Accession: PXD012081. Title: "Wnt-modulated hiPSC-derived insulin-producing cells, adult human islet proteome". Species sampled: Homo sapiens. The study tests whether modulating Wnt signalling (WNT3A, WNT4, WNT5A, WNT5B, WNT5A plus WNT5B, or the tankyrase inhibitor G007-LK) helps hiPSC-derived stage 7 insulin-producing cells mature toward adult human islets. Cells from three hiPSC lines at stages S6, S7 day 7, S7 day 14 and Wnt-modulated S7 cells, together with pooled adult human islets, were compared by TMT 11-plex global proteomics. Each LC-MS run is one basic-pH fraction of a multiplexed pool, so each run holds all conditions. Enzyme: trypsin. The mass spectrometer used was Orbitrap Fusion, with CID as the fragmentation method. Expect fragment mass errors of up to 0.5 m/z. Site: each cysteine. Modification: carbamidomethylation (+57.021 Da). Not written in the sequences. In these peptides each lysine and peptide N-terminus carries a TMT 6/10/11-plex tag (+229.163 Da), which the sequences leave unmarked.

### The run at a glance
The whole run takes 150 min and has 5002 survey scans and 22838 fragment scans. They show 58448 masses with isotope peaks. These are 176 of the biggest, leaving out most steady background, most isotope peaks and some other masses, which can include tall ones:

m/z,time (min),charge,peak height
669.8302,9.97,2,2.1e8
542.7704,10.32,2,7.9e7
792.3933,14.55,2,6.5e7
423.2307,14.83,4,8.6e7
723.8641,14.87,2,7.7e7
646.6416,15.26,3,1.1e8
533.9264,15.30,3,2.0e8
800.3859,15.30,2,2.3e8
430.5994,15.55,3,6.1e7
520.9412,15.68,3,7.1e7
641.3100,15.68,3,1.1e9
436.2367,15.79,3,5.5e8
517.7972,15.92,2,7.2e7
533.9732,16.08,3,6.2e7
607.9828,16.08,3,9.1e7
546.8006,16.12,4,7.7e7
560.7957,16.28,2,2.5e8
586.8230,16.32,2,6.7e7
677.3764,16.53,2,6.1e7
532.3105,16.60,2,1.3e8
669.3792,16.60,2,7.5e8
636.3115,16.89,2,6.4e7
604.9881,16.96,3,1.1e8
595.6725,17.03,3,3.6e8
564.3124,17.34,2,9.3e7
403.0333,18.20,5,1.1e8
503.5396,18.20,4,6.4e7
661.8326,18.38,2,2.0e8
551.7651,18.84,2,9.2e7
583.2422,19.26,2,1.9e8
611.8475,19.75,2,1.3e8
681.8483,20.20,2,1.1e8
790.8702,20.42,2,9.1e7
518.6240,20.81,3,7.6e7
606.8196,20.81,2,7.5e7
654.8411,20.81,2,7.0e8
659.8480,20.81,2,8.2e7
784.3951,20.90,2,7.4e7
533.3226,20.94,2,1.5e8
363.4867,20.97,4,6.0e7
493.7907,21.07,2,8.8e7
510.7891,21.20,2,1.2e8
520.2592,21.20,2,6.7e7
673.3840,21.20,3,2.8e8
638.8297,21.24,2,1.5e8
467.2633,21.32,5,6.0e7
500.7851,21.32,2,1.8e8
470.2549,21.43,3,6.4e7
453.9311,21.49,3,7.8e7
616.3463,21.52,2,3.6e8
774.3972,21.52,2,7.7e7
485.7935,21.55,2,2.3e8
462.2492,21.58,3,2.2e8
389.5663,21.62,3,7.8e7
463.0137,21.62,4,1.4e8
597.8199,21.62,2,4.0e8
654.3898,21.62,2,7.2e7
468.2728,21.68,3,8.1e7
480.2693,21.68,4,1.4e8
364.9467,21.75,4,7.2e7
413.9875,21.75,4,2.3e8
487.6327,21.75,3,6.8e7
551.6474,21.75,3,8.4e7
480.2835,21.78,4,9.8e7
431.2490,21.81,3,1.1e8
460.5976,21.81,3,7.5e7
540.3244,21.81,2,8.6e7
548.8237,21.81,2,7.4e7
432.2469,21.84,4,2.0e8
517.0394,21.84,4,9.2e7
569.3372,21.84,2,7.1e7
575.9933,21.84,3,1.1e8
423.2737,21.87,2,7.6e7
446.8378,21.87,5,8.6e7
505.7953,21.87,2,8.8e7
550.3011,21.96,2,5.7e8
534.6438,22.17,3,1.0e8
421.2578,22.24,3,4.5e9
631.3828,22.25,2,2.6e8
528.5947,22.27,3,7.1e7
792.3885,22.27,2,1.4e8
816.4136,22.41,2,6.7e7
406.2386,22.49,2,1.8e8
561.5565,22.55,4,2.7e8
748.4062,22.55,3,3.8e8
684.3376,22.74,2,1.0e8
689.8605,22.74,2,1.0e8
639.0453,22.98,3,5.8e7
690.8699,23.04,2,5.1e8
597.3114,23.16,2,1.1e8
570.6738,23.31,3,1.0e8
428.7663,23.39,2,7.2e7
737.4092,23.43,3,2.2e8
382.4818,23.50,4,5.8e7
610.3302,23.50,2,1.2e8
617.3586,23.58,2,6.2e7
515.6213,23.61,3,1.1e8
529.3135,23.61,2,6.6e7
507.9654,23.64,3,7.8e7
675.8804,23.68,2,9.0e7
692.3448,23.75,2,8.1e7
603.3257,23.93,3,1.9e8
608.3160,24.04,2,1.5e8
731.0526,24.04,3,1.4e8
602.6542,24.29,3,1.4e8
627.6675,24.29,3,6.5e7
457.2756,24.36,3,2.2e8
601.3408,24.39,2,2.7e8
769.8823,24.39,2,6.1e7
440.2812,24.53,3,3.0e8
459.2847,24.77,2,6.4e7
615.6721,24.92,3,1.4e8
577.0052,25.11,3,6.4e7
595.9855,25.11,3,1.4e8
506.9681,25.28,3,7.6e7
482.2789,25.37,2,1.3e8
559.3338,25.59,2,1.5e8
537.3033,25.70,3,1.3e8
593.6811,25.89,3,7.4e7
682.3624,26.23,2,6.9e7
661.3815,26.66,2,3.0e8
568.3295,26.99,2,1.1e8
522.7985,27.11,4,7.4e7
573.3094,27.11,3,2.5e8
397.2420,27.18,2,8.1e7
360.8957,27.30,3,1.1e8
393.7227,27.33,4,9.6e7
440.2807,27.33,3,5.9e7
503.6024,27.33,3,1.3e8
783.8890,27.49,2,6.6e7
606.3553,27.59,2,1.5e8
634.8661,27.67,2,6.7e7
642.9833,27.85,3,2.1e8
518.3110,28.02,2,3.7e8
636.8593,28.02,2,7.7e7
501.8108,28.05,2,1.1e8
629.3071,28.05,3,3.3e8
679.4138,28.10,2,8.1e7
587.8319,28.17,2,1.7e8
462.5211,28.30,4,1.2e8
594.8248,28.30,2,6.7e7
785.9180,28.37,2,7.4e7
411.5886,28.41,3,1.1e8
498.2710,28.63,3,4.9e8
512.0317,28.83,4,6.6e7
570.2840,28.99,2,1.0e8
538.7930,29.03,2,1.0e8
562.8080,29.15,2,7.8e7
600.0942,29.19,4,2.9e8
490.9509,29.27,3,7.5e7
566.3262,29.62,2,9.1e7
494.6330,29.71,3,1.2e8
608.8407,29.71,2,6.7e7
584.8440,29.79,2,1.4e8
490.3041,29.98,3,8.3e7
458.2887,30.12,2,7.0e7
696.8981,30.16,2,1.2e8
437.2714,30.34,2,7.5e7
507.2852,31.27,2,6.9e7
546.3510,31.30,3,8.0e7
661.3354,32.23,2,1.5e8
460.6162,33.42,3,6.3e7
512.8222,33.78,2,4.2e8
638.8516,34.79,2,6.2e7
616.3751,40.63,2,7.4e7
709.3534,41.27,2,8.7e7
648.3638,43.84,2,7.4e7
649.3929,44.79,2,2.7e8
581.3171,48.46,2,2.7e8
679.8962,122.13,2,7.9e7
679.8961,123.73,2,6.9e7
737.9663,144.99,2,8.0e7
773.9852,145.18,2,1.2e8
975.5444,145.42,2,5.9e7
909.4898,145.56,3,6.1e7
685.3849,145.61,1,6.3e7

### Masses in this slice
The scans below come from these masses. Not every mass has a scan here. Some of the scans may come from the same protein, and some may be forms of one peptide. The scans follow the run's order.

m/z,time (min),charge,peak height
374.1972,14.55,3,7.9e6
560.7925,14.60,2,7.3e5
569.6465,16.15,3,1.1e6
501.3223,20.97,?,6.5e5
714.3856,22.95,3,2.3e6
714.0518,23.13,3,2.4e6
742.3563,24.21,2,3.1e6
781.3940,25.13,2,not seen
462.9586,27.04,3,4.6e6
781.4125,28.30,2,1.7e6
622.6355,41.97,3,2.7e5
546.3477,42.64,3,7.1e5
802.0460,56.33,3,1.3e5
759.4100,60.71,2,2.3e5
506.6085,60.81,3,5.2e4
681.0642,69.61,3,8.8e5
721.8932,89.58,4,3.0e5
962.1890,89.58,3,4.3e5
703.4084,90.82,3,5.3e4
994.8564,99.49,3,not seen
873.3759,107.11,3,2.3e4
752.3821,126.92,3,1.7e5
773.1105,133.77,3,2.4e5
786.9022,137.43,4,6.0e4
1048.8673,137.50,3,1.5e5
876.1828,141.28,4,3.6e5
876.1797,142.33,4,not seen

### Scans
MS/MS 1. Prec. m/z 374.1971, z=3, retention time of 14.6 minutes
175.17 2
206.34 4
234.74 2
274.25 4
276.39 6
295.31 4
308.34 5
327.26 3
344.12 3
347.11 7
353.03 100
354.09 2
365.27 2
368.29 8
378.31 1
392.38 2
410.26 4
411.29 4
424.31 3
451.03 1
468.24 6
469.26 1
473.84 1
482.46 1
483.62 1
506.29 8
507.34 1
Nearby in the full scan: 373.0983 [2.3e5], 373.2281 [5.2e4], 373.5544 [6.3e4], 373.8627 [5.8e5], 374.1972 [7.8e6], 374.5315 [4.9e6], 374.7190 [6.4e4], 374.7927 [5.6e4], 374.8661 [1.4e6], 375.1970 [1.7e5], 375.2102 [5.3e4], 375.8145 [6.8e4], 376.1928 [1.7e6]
Fragment annotation:
- 274.25: y(2)+
- 468.24: y(4)+
- 308.34: y(5)++
- 506.29: b(2)+
- 424.31: b(5)++
- 469.26: y(4)+ M+1
- 507.34: b(2)+ M+1
Rank 1: FEM(+15.99)GHVR
Confidence: high, 99%
From: Procollagen-lysine,2-oxoglutarate 5-dioxygenase 1 (PLOD1, Q02809)

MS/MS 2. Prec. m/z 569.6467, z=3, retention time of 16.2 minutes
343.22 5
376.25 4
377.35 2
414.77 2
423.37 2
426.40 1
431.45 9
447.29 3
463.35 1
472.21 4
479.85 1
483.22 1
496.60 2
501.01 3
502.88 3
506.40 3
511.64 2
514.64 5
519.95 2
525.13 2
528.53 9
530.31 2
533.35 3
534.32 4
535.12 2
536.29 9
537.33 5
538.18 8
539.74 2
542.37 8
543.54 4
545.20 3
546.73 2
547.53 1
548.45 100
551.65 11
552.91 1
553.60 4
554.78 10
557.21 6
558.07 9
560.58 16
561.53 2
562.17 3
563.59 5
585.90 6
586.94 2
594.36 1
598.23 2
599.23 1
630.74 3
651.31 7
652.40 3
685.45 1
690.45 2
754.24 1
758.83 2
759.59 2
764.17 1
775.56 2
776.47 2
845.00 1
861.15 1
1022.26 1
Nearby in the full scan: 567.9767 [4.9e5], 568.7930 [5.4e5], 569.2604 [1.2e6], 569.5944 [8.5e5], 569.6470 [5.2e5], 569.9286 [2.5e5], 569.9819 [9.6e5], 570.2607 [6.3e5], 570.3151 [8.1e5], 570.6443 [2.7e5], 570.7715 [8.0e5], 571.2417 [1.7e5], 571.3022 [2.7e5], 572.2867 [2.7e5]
Fragment annotation:
- 376.25: y(1)+
- 447.29: y(2)+
- 343.22: b(4)++
- 472.21: b(7)++
- 560.58: y(9)-H2O++
- 548.45: b(9)-H2O++
- 542.37: a(3)+
Rank 1: RPSDGNSGLM(+15.99)AK
Confidence: high, 98%
From: AT-rich interactive domain-containing protein 4A (ARID4A, P29374)

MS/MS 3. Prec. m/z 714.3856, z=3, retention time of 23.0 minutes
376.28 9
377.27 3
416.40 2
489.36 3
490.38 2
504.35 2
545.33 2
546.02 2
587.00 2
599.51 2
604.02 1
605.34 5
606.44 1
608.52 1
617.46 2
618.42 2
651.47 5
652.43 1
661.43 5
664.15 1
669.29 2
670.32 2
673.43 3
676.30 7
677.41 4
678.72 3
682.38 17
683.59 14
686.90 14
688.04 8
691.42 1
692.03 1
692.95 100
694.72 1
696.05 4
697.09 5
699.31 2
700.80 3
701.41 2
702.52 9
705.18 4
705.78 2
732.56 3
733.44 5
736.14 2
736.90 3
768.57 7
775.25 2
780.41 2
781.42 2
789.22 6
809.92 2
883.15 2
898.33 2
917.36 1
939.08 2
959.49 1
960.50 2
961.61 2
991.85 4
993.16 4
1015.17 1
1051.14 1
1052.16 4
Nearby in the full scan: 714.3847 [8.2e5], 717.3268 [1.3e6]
Fragment annotation:
- 376.28: y(1)+
- 504.35: y(2)+
- 605.34: y(3)+
- 676.30: y(4)+
- 702.52: b(2)+
- 960.50: b(4)+
- 545.33: b(5)++
- 768.57: b(9)++
- 883.15: b(11)++
- 377.27: y(1)+ M+1
- 606.44: y(3)+ M+1
- 677.41: y(4)+ M+1
Rank 1: DKEEEM(+15.99)EVATQK at M+1
Confidence: high, 99%
From: Serine/threonine-protein kinase MRCK beta (CDC42BPB, Q9Y5S2)

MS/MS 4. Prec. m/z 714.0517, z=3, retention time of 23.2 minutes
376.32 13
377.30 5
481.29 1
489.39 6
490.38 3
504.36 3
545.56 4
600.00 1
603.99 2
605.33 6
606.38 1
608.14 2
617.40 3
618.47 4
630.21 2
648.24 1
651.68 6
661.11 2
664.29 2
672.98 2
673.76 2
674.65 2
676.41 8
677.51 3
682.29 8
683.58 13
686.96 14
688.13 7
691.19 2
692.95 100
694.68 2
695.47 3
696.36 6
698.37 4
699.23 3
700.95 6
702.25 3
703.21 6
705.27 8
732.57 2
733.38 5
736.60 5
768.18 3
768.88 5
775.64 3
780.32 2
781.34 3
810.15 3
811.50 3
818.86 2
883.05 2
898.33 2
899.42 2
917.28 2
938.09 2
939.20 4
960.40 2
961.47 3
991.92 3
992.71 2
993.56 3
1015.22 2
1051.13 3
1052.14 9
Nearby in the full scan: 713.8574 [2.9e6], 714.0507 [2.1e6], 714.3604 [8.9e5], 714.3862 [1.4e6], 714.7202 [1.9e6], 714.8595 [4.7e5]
Fragment annotation:
- 376.32: y(1)+
- 504.36: y(2)+
- 605.33: y(3)+
- 676.41: y(4)+
- 775.64: y(5)+
- 683.58: b(7)++
- 883.05: b(11)++
- 377.30: y(1)+ M+1
- 606.38: y(3)+ M+1
- 677.51: y(4)+ M+1
Rank 1: DKEEEM(+15.99)EVATQK
Confidence: high, 99%
From: Serine/threonine-protein kinase MRCK beta (CDC42BPB, Q9Y5S2)

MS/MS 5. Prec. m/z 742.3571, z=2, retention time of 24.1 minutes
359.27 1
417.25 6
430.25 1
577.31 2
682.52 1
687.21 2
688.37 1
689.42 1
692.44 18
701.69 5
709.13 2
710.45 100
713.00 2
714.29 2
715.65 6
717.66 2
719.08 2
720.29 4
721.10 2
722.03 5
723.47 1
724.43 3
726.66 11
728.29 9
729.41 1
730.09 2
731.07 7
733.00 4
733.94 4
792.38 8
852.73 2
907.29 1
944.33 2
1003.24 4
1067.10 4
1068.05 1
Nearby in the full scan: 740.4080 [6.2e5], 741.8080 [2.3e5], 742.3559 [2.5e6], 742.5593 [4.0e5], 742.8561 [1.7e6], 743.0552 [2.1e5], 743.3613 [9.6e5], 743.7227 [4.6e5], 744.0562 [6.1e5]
Fragment annotation:
- 417.25: y(3)+
- 792.38: y(6)+
- 692.44: b(4)+
Rank 1: EAFN(+0.98)M(+15.99)IDQNR
Confidence: high, 99%
From: Myosin regulatory light polypeptide 9 (MYL9, P24844) (or a close relative)

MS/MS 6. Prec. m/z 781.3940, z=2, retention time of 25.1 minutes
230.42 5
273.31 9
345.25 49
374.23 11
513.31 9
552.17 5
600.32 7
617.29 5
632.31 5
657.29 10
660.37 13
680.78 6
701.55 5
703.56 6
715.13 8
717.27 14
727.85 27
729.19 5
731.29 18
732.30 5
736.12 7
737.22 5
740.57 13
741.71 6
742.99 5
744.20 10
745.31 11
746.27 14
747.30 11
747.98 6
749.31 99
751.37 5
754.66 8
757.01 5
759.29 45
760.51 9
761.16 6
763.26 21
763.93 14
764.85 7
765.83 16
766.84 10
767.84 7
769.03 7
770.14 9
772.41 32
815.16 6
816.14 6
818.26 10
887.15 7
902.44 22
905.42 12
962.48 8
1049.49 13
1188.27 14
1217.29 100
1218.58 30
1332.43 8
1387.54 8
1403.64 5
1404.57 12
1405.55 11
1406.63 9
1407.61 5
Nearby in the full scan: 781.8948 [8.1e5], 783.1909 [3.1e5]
Fragment annotation:
- 374.23: y(3)+
- 600.32: y(5)+
- 657.29: y(6)+
- 744.20: y(7)+
- 902.44: y(9)+
- 1049.49: y(10)+
- 1217.29: y(12)+
- 345.25: b(1)+
- 513.31: b(3)+
- 660.37: b(4)+
- 818.26: b(6)+
- 905.42: b(7)+
- 962.48: b(8)+
- 1387.54: b(12)+
- 729.19: b(5)-H2O+
- 632.31: a(4)+
- 772.41: precursor-H2O++
Rank 1: DPAFSASGPEAQR
Confidence: high, 99%
From: Protein dispatched homolog 2 (DISP2, A7MBM2)

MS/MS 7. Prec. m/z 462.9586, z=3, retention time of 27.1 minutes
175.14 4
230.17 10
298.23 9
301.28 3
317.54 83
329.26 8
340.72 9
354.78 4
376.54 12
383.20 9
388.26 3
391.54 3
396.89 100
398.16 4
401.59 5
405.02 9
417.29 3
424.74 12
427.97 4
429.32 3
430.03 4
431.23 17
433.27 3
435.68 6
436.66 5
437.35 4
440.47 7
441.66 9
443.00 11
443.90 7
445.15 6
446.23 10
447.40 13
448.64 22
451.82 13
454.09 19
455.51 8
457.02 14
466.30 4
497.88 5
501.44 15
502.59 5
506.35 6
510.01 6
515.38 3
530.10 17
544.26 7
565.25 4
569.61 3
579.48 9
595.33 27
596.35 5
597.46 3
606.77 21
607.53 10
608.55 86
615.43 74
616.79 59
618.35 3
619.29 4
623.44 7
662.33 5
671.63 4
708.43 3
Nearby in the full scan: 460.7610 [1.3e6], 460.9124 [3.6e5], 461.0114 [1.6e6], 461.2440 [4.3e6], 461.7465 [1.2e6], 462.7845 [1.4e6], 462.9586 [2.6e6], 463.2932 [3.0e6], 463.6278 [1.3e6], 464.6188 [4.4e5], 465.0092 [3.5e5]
Fragment annotation:
- 175.14: y(1)+
- 396.89: y(4)++
- 530.10: y(6)++
- 329.26: b(1)+
- 466.30: b(2)+
- 595.33: b(3)+
- 298.23: b(3)++
- 708.43: b(4)+
- 606.77: b(6)++
- 301.28: a(1)+
- 457.02: precursor-H2O+++
- 596.35: b(3)+ M+1
Rank 1: VHEIFKR
Confidence: high, 98%
From: DNA-directed RNA polymerase II subunit RPB1 (POLR2A, P24928)

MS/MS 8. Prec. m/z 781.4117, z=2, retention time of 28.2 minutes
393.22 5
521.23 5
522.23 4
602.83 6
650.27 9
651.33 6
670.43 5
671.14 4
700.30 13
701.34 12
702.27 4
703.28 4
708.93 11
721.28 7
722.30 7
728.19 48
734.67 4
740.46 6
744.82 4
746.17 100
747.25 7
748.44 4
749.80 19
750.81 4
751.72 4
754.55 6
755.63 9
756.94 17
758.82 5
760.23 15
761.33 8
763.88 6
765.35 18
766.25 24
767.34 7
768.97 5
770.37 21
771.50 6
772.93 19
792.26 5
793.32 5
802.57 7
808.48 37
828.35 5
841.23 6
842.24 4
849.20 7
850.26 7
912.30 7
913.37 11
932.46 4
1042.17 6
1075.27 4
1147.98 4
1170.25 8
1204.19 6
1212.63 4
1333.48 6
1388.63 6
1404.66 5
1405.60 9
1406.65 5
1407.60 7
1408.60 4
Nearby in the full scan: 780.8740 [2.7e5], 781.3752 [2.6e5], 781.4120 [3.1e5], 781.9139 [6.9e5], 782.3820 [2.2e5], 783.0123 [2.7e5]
Fragment annotation:
- 770.37: y(7)+
- 912.30: y(9)+
- 393.22: b(1)+
- 650.27: b(3)+
- 721.28: b(4)+
- 792.26: b(5)+
- 771.50: y(7)+ M+1
Rank 1: YQEAAGPQEALR
Confidence: fairly high, 90%
From: Zinc finger and SCAN domain-containing protein 25 (ZSCAN25, Q6NSZ9)

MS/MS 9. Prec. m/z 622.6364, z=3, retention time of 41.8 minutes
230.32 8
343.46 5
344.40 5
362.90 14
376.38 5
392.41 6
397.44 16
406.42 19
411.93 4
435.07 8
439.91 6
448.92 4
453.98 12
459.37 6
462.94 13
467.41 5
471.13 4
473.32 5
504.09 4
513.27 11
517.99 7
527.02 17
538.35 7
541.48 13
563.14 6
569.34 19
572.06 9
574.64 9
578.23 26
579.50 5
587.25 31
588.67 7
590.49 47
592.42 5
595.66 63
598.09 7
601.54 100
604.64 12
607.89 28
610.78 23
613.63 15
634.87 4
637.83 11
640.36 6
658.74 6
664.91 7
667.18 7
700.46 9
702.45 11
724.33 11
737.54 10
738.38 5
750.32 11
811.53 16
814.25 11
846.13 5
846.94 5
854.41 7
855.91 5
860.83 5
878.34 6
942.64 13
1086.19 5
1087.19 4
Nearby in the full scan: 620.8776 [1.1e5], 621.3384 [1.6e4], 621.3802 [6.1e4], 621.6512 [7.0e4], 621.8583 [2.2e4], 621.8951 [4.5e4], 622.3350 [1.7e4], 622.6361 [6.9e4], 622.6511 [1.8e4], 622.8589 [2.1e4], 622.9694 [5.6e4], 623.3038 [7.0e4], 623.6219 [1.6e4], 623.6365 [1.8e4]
Fragment annotation:
- 538.35: y(4)+
- 667.18: y(5)+
- 814.25: y(6)+
- 572.06: y(9)++
- 640.36: y(10)++
- 587.25: b(3)+
- 724.33: b(4)+
- 362.90: b(4)++
- 811.53: b(5)+
- 406.42: b(5)++
- 527.02: b(7)++
- 664.91: b(9)++
- 700.46: b(10)++
- 569.34: b(3)-H2O+
- 453.98: b(6)-H2O++
- 462.94: b(6)++ or y(7)-H2O++
Rank 1: DLEHSLQM(+15.99)EAYER
Confidence: high, 99%
From: Serine/threonine-protein kinase MRCK beta (CDC42BPB, Q9Y5S2)

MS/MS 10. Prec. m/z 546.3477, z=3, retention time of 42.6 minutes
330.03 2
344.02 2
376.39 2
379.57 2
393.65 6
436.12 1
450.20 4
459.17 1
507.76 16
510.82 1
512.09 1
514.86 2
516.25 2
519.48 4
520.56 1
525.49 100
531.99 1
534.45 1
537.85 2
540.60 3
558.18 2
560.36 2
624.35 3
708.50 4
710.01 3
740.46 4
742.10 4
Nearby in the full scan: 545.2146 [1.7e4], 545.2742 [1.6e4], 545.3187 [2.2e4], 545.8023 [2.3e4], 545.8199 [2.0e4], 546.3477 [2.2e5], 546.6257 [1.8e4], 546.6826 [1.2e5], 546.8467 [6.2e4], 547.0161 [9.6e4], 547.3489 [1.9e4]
Fragment annotation:
- 624.35: y(3)+
- 525.49: y(7)++
- 344.02: b(2)++
- 507.76: b(5)++
- 540.60: precursor-H2O+++
Rank 1: KVVLDTM(+15.99)K
Confidence: high, 99%
From: KRR1 small subunit processome component homolog (KRR1, Q13601)

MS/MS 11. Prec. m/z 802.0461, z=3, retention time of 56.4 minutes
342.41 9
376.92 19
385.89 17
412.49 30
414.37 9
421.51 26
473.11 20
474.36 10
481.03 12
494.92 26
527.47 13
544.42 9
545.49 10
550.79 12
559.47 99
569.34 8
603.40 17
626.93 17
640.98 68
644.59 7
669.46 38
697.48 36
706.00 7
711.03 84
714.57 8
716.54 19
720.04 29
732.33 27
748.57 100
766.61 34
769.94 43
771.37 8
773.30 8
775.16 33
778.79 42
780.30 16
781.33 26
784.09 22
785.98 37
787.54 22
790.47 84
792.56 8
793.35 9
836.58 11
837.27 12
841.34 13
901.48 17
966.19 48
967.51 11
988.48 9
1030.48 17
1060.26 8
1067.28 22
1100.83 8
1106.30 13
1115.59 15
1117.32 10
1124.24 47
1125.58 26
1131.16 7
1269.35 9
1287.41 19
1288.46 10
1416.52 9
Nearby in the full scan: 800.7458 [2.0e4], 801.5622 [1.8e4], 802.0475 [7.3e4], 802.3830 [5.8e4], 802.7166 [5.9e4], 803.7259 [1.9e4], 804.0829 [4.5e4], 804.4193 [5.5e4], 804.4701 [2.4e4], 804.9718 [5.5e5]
Fragment annotation:
- 732.33: y(6)+
- 966.19: y(8)+
- 1067.28: y(9)+
- 1124.24: y(10)+
- 1287.41: y(11)+
- 644.59: y(11)++
- 1416.52: y(12)+
- 569.34: b(3)+
- 769.94: b(5)+
- 841.34: b(6)+
- 988.48: b(7)+
- 494.92: b(7)++
- 1117.32: b(8)+
- 559.47: b(8)++
- 640.98: b(9)++
- 669.46: b(10)++
- 720.04: b(11)++
- 837.27: b(13)++
- 901.48: b(14)++
- 1030.48: b(16)++
- 1115.59: b(18)++
- 773.30: y(13)-H2O++
- 1106.30: b(18)-H2O++ or y(10)-H2O+
- 1288.46: y(11)+ M+1
Rank 1: TTHNSAFEYGTYAEEEGLR
Confidence: high, 99%
From: Immunoglobulin superfamily member 3 (IGSF3, O75054)

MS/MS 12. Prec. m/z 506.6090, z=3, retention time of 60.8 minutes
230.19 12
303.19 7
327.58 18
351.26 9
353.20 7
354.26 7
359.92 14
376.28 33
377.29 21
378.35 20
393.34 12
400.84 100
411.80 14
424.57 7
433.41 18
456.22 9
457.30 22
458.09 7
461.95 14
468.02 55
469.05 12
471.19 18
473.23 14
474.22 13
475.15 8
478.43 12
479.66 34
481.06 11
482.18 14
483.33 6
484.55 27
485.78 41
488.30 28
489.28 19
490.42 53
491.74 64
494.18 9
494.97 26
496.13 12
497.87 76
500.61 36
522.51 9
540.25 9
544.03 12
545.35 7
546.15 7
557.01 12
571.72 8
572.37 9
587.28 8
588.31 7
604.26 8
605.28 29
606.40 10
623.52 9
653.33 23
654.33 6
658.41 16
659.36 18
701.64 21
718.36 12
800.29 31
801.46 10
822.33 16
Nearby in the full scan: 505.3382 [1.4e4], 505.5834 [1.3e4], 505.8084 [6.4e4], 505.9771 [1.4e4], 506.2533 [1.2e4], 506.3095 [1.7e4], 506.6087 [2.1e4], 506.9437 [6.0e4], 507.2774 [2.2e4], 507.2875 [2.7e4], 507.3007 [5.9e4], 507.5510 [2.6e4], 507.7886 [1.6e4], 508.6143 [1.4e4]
Fragment annotation:
- 376.28: y(1)+
- 490.42: y(2)+
- 605.28: y(3)+
- 303.19: y(3)++
- 718.36: y(4)+
- 359.92: y(4)++
- 433.41: y(5)++
- 540.25: b(2)+
- 653.33: b(3)+
- 800.29: b(4)+
- 400.84: b(4)++
- 457.30: b(5)++
- 587.28: y(3)-H2O+
- 571.72: b(7)++ or y(7)++
- 500.61: precursor-H2O+++
- 606.40: y(3)+ M+1
- 654.33: b(3)+ M+1
- 801.46: b(4)+ M+1
Rank 1: M(+15.99)YLM(+15.99)LDNK
Confidence: high, 99%
From: Signal transducer and activator of transcription 1-alpha/beta (STAT1, P42224)

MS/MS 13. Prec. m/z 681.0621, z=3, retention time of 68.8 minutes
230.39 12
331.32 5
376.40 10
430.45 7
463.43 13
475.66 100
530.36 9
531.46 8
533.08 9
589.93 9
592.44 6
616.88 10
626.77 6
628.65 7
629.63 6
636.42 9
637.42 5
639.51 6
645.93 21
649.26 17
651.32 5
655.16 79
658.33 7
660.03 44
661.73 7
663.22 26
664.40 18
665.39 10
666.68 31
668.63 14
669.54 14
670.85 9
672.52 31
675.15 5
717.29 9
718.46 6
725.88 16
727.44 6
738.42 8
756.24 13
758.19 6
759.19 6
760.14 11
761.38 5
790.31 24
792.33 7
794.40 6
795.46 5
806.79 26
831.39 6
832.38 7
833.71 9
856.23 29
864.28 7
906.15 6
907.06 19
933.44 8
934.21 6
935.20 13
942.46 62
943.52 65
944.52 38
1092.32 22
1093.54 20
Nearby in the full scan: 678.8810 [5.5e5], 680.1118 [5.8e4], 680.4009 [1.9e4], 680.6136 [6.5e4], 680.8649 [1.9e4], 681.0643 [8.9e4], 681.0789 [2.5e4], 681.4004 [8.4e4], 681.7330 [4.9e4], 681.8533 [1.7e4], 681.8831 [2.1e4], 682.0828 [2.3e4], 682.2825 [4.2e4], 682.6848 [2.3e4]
Fragment annotation:
- 376.40: y(1)+
- 463.43: y(2)+
- 592.44: y(3)+
- 475.66: y(4)++
- 533.08: y(5)++
- 663.22: y(7)++
- 727.44: y(8)++
- 756.24: y(9)++
- 806.79: y(10)++
- 856.23: y(11)++
- 331.32: b(1)+
- 430.45: b(2)+
- 717.29: b(5)+
- 864.28: b(6)+
- 725.88: b(9)++
- 790.31: b(10)++
- 833.71: b(11)++
- 675.15: precursor-H2O+++
- 718.46: b(5)+ M+1
Rank 1: TVTGEFIDKESK
Confidence: high, 99%
From: Immunoglobulin superfamily member 3 (IGSF3, O75054)

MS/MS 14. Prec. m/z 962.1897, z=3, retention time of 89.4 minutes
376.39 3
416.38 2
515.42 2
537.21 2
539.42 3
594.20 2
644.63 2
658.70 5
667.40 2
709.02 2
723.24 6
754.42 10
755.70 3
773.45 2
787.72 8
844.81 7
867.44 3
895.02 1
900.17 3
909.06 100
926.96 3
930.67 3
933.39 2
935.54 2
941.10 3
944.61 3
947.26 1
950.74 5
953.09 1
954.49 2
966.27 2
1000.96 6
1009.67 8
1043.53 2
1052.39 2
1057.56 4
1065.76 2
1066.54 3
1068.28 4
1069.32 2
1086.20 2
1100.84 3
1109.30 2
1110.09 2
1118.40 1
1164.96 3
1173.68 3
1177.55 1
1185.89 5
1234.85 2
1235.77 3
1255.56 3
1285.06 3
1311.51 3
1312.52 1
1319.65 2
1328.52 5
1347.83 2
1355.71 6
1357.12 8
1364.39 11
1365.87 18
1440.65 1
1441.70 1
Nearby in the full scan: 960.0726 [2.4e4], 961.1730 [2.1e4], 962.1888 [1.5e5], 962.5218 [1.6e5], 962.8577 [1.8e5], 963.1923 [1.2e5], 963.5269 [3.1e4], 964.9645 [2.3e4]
Fragment annotation:
- 376.39: y(1)+
- 539.42: y(2)+
- 754.42: y(4)+
- 867.44: y(5)+
- 1311.51: y(9)+
- 1185.89: y(16)++
- 515.42: b(3)+
- 723.24: b(9)++
- 787.72: b(10)++
- 844.81: b(11)++
- 909.06: b(12)++
- 1009.67: b(14)++
- 1173.68: b(17)++
- 1312.52: y(9)+ M+1
Rank 1: SVVSLKNEEENENSISQYK
Confidence: high, 99%
From: Small ribosomal subunit protein mS35 (MRPS35, P82673)

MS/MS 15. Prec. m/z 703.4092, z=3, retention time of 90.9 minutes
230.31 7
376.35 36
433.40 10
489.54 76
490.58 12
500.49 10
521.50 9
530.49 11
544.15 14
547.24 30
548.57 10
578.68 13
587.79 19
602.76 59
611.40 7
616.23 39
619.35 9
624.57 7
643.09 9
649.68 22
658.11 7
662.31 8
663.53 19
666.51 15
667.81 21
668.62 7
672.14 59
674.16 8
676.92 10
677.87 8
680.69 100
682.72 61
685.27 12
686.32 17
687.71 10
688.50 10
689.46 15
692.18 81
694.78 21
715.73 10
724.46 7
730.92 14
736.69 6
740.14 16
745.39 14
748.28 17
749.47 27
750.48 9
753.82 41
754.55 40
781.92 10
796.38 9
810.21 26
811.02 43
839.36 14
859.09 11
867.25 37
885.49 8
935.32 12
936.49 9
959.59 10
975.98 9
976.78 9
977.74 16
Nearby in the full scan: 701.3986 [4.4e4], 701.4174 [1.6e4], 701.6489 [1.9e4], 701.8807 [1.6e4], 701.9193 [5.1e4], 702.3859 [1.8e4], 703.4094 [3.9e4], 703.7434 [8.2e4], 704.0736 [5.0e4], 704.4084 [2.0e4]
Fragment annotation:
- 376.35: y(1)+
- 489.54: y(2)+
- 602.76: y(3)+
- 749.47: y(4)+
- 715.73: b(4)+
- 885.49: b(6)+
- 500.49: b(7)++
- 544.15: b(8)++
- 587.79: b(9)++
- 616.23: b(10)++
- 680.69: b(11)++
- 867.25: b(14)++
- 753.82: b(12)++ or y(12)++
- 490.58: y(2)+ M+1
- 750.48: y(4)+ M+1
Rank 1: RSEIVANSSGEFILK
Confidence: high, 99%
From: Sentrin-specific protease 6 (SENP6, Q9GZR1)

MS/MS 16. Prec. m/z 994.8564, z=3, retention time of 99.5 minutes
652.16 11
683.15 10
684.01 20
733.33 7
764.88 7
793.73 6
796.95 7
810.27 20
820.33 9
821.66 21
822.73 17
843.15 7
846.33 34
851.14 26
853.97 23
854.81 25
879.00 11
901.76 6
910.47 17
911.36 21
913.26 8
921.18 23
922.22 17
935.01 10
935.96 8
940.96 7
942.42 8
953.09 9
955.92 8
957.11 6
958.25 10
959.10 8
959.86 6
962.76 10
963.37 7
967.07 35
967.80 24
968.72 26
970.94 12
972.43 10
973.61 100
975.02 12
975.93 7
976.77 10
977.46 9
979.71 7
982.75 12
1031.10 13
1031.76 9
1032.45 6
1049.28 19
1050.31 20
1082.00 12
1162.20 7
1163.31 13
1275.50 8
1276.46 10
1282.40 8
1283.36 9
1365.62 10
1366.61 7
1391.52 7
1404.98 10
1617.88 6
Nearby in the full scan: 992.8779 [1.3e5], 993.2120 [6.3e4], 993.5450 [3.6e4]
Fragment annotation:
- 733.33: y(6)+
- 820.33: y(7)+
- 1049.28: y(9)+
- 1365.62: b(8)+
- 853.97: b(11)++
- 910.47: b(12)++
- 967.07: b(13)++
- 1031.10: b(14)++
- 1082.00: b(15)++
- 1032.45: y(9)-NH3+
- 958.25: b(13)-H2O++
- 1366.61: b(8)+ M+1
Rank 1: KM(+15.99)LSETSNPEDLIQTSSTEQLR at M+1
Confidence: fairly high, 85%
From: Dual E2 ubiquitin-conjugating enzyme/E3 ubiquitin-protein ligase BIRC6 (BIRC6, Q9NR09)

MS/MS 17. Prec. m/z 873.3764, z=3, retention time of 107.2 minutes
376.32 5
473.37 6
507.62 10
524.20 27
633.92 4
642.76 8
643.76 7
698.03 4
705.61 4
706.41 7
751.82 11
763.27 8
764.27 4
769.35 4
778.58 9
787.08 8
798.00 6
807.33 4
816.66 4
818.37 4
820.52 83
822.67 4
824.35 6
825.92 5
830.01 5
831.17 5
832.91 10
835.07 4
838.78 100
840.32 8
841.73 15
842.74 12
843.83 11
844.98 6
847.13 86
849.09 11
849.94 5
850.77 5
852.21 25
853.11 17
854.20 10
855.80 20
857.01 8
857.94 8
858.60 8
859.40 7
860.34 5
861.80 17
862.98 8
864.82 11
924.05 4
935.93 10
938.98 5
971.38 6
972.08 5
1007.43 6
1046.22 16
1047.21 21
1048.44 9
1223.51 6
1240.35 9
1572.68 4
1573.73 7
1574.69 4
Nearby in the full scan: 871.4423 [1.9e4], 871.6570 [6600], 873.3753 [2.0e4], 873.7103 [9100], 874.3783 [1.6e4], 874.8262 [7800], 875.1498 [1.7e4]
Fragment annotation:
- 1046.22: y(9)+
- 524.20: y(9)++
- 763.27: b(4)+
- 1572.68: b(11)+
- 787.08: b(11)++
- 764.27: b(4)+ M+1
Rank 1: WEAFCCNSCGAPM(+15.99)QGDDVLR
Confidence: low, 60%
From: Protein-lysine N-methyltransferase SMYD4 (SMYD4, Q8IYR2), if the peptide is right

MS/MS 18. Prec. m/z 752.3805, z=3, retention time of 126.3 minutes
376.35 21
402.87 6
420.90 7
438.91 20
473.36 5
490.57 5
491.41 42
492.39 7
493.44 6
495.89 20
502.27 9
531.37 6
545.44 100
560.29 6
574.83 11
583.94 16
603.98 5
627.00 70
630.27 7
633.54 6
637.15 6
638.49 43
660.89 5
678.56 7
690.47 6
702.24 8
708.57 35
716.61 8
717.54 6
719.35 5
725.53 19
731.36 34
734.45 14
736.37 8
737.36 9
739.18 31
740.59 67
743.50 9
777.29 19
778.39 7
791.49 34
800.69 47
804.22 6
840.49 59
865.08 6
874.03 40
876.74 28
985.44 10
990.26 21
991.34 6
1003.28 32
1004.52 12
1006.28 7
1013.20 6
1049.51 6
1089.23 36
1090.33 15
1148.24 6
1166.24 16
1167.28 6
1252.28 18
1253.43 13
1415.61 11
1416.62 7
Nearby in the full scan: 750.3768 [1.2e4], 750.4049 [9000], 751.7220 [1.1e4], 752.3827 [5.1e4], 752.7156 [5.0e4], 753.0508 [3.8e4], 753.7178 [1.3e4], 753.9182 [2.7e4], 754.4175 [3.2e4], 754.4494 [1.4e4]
Fragment annotation:
- 376.35: y(1)+
- 491.41: y(2)+
- 638.49: y(3)+
- 739.18: y(4)+
- 840.49: y(5)+
- 1003.28: y(6)+
- 502.27: y(6)++
- 1166.24: y(7)+
- 583.94: y(7)++
- 690.47: y(9)++
- 630.27: b(4)+
- 777.29: b(5)+
- 438.91: b(6)++
- 990.26: b(7)+
- 495.89: b(7)++
- 1089.23: b(8)+
- 545.44: b(8)++
- 1252.28: b(9)+
- 627.00: b(9)++
- 1415.61: b(10)+
- 708.57: b(10)++
- 985.44: y(6)-H2O+
- 574.83: y(7)-H2O++
- 804.22: y(11)-H2O++
- 874.03: b(13)-H2O++
- 492.39: y(2)+ M+1
- 778.39: b(5)+ M+1
- 991.34: b(7)+ M+1
- 1090.33: b(8)+ M+1
- 1167.28: y(7)+ M+1
- 1253.43: b(9)+ M+1
- 1416.62: b(10)+ M+1
Rank 1: AAEEFVNVYYTTM(+15.99)DK
Confidence: high, 99%
From: NTF2-related export protein 1 (NXT1, Q9UKK6)

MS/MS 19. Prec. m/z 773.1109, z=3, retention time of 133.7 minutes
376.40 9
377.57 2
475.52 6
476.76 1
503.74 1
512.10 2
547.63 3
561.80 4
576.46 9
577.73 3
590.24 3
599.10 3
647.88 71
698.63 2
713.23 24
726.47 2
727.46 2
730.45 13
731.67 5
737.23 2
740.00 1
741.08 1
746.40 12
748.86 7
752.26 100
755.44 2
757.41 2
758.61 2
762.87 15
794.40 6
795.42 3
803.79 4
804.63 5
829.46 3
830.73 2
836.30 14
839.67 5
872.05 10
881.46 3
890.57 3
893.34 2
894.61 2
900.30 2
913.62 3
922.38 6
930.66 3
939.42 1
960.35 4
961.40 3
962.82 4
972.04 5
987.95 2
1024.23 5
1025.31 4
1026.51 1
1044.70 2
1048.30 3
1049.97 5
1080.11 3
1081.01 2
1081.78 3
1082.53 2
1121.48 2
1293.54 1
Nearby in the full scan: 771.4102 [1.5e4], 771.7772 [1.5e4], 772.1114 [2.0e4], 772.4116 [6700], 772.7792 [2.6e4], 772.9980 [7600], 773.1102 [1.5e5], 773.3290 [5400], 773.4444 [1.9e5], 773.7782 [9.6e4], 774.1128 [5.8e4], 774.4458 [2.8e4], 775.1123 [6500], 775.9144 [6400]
Fragment annotation:
- 376.40: y(1)+
- 475.52: y(2)+
- 576.46: y(3)+
- 794.40: y(5)+
- 599.10: y(9)++
- 726.47: b(4)+
- 894.61: b(6)+
- 512.10: b(8)++
- 713.23: b(12)++
- 762.87: b(13)++
- 836.30: b(14)++
- 377.57: y(1)+ M+1
- 795.42: y(5)+ M+1
Rank 1: LNRLPAAGVGDMVM(+15.99)ATVK
Confidence: high, 99%
From: Large ribosomal subunit protein uL14 (RPL23, P62829)

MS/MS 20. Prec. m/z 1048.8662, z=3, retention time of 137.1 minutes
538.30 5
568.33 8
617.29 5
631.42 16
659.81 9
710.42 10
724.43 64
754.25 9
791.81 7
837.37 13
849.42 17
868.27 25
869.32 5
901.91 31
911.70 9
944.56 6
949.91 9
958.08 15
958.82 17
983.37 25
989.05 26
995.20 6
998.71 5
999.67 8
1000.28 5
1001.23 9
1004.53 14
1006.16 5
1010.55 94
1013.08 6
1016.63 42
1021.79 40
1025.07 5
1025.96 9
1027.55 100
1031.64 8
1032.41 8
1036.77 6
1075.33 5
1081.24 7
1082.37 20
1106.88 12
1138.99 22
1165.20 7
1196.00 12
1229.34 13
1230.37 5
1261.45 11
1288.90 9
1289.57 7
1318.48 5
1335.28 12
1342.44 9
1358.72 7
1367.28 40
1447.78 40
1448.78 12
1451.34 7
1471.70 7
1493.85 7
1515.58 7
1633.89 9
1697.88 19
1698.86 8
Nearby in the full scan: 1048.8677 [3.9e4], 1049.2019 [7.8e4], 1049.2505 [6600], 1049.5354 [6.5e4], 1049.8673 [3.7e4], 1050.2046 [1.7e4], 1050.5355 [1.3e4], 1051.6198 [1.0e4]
Fragment annotation:
- 568.33: y(5)+
- 754.25: y(6)+
- 868.27: y(7)+
- 983.37: y(8)+
- 1082.37: y(9)+
- 1229.34: y(10)+
- 1342.44: y(11)+
- 1471.70: y(12)+
- 1697.88: y(14)+
- 849.42: y(14)++
- 538.30: b(5)++
- 1261.45: b(7)+
- 631.42: b(7)++
- 1318.48: b(8)+
- 659.81: b(8)++
- 1447.78: b(9)+
- 724.43: b(9)++
- 837.37: b(11)++
- 901.91: b(12)++
- 958.82: b(13)++
- 1138.99: b(16)++
- 1196.00: b(17)++
- 1288.90: b(18)++
- 1367.28: b(19)++
- 911.70: b(19)+++
- 1451.34: b(21)++
- 1010.55: b(22)+++
- 791.81: y(13)-H2O++
- 944.56: b(4)-NH3+
- 949.91: b(13)-NH3++ or b(13)-H2O++
- 869.32: y(7)+ M+1
- 1230.37: y(10)+ M+1
- 1448.78: b(9)+ M+1
- 1698.86: y(14)+ M+1
Rank 1: KLNFNGEGEPEELM(+15.99)VDNWRPAQP
Confidence: high, 99%
From: Carbonic anhydrase 2 (CA2, P00918)

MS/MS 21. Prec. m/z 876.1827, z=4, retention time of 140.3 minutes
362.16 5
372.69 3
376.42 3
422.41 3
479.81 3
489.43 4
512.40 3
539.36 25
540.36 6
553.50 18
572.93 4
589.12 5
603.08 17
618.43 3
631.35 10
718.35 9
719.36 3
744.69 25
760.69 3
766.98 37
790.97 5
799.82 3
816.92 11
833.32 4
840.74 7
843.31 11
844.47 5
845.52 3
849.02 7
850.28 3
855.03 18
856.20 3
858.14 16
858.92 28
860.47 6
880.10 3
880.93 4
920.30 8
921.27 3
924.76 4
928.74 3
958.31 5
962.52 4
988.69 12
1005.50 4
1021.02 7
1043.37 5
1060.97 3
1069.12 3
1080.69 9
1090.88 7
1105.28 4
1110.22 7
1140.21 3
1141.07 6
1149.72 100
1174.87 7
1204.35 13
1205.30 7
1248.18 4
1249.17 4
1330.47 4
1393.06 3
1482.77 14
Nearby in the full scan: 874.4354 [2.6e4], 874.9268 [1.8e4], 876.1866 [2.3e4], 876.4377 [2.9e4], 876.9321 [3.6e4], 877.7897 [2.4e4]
Fragment annotation:
- 539.36: y(5)+
- 1149.72: y(18)++
- 766.98: y(18)+++
- 489.43: b(3)+
- 631.35: b(5)+
- 744.69: b(6)+
- 553.50: b(9)++
- 1204.35: b(10)+
- 603.08: b(10)++
- 858.92: b(13)++
- 988.69: b(15)++
- 540.36: y(5)+ M+1
- 1205.30: b(10)+ M+1
Rank 1: SGDAAIVDM(+15.99)VPGKPM(+31.99)CVESFSDYPPLGR
Confidence: very low, 35%
From: Elongation factor 1-alpha 1 (EEF1A1, P68104) (or a close relative), if the peptide is right

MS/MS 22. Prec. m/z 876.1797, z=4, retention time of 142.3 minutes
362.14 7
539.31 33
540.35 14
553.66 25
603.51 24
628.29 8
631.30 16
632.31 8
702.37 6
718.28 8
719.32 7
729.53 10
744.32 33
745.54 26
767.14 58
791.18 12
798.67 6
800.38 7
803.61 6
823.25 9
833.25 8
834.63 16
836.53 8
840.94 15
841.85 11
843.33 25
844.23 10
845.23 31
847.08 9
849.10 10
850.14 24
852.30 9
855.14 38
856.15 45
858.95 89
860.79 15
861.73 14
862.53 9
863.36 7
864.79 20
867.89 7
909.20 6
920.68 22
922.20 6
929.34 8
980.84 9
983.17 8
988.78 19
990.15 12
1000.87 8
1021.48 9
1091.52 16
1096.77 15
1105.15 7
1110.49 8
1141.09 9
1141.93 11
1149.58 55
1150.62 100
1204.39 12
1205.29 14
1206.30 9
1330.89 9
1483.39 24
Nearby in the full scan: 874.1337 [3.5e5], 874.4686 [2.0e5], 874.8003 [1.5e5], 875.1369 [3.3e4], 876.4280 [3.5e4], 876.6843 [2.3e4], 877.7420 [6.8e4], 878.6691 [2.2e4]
Fragment annotation:
- 539.31: y(5)+
- 702.37: y(6)+
- 845.23: y(14)++
- 1149.58: y(18)++
- 767.14: y(18)+++
- 631.30: b(5)+
- 744.32: b(6)+
- 843.33: b(7)+
- 1204.39: b(10)+
- 858.95: b(13)++
- 988.78: b(15)++
- 800.38: y(7)-NH3+
- 836.53: y(14)-H2O++
- 540.35: y(5)+ M+1
- 632.31: b(5)+ M+1
- 844.23: b(7)+ M+1
Rank 1: SGDAAIVDM(+15.99)VPGKPM(+31.99)CVESFSDYPPLGR
Confidence: very low, 35%
From: Elongation factor 1-alpha 1 (EEF1A1, P68104) (or a close relative), if the peptide is right

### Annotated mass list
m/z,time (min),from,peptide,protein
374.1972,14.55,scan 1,FEM(+15.99)GHVR,PLOD1
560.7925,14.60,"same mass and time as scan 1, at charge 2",FEM(+15.99)GHVR,PLOD1
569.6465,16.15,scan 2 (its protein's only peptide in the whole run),RPSDGNSGLM(+15.99)AK,ARID4A (rests on one peptide)
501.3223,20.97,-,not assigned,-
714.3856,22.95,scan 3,DKEEEM(+15.99)EVATQK at M+1,CDC42BPB
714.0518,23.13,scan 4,DKEEEM(+15.99)EVATQK,CDC42BPB
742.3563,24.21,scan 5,EAFN(+0.98)M(+15.99)IDQNR,MYL9 (or a close relative)
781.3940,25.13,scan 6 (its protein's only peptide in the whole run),DPAFSASGPEAQR,DISP2 (rests on one peptide)
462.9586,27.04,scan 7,VHEIFKR,POLR2A
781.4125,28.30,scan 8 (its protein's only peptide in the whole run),YQEAAGPQEALR,ZSCAN25 (rests on one peptide)
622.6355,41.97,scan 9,DLEHSLQM(+15.99)EAYER,CDC42BPB
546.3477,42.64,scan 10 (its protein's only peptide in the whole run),KVVLDTM(+15.99)K,KRR1 (rests on one peptide)
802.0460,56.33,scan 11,TTHNSAFEYGTYAEEEGLR,IGSF3
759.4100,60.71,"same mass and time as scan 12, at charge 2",M(+15.99)YLM(+15.99)LDNK,STAT1
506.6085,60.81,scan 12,M(+15.99)YLM(+15.99)LDNK,STAT1
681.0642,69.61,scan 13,TVTGEFIDKESK,IGSF3
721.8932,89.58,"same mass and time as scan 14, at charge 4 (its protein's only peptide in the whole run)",SVVSLKNEEENENSISQYK,MRPS35 (rests on one peptide)
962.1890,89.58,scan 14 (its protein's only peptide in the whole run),SVVSLKNEEENENSISQYK,MRPS35 (rests on one peptide)
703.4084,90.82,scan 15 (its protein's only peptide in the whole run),RSEIVANSSGEFILK,SENP6 (rests on one peptide)
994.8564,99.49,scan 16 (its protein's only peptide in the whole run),KM(+15.99)LSETSNPEDLIQTSSTEQLR at M+1,BIRC6 (rests on one peptide)
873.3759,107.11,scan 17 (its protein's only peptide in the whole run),WEAFCCNSCGAPM(+15.99)QGDDVLR (uncertain),"SMYD4, if the peptide is right (rests on one peptide)"
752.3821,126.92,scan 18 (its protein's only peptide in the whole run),AAEEFVNVYYTTM(+15.99)DK,NXT1 (rests on one peptide)
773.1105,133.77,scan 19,LNRLPAAGVGDMVM(+15.99)ATVK,RPL23
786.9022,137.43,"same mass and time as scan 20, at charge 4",KLNFNGEGEPEELM(+15.99)VDNWRPAQP,CA2
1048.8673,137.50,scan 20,KLNFNGEGEPEELM(+15.99)VDNWRPAQP,CA2
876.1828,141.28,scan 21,SGDAAIVDM(+15.99)VPGKPM(+31.99)CVESFSDYPPLGR (only a guess),"EEF1A1 (or a close relative), if the peptide is right"
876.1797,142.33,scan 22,SGDAAIVDM(+15.99)VPGKPM(+31.99)CVESFSDYPPLGR (only a guess),"EEF1A1 (or a close relative), if the peptide is right"

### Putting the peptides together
- Scans 3, 4 and 9: 2 peptides of Serine/threonine-protein kinase MRCK beta (CDC42BPB, Q9Y5S2). These scans cover residues 433-445 and 600-611 of its 1711 residues.
- Scans 11 and 13: 2 peptides of Immunoglobulin superfamily member 3 (IGSF3, O75054). These scans cover residues 384-395 and 733-751 of its 1194 residues.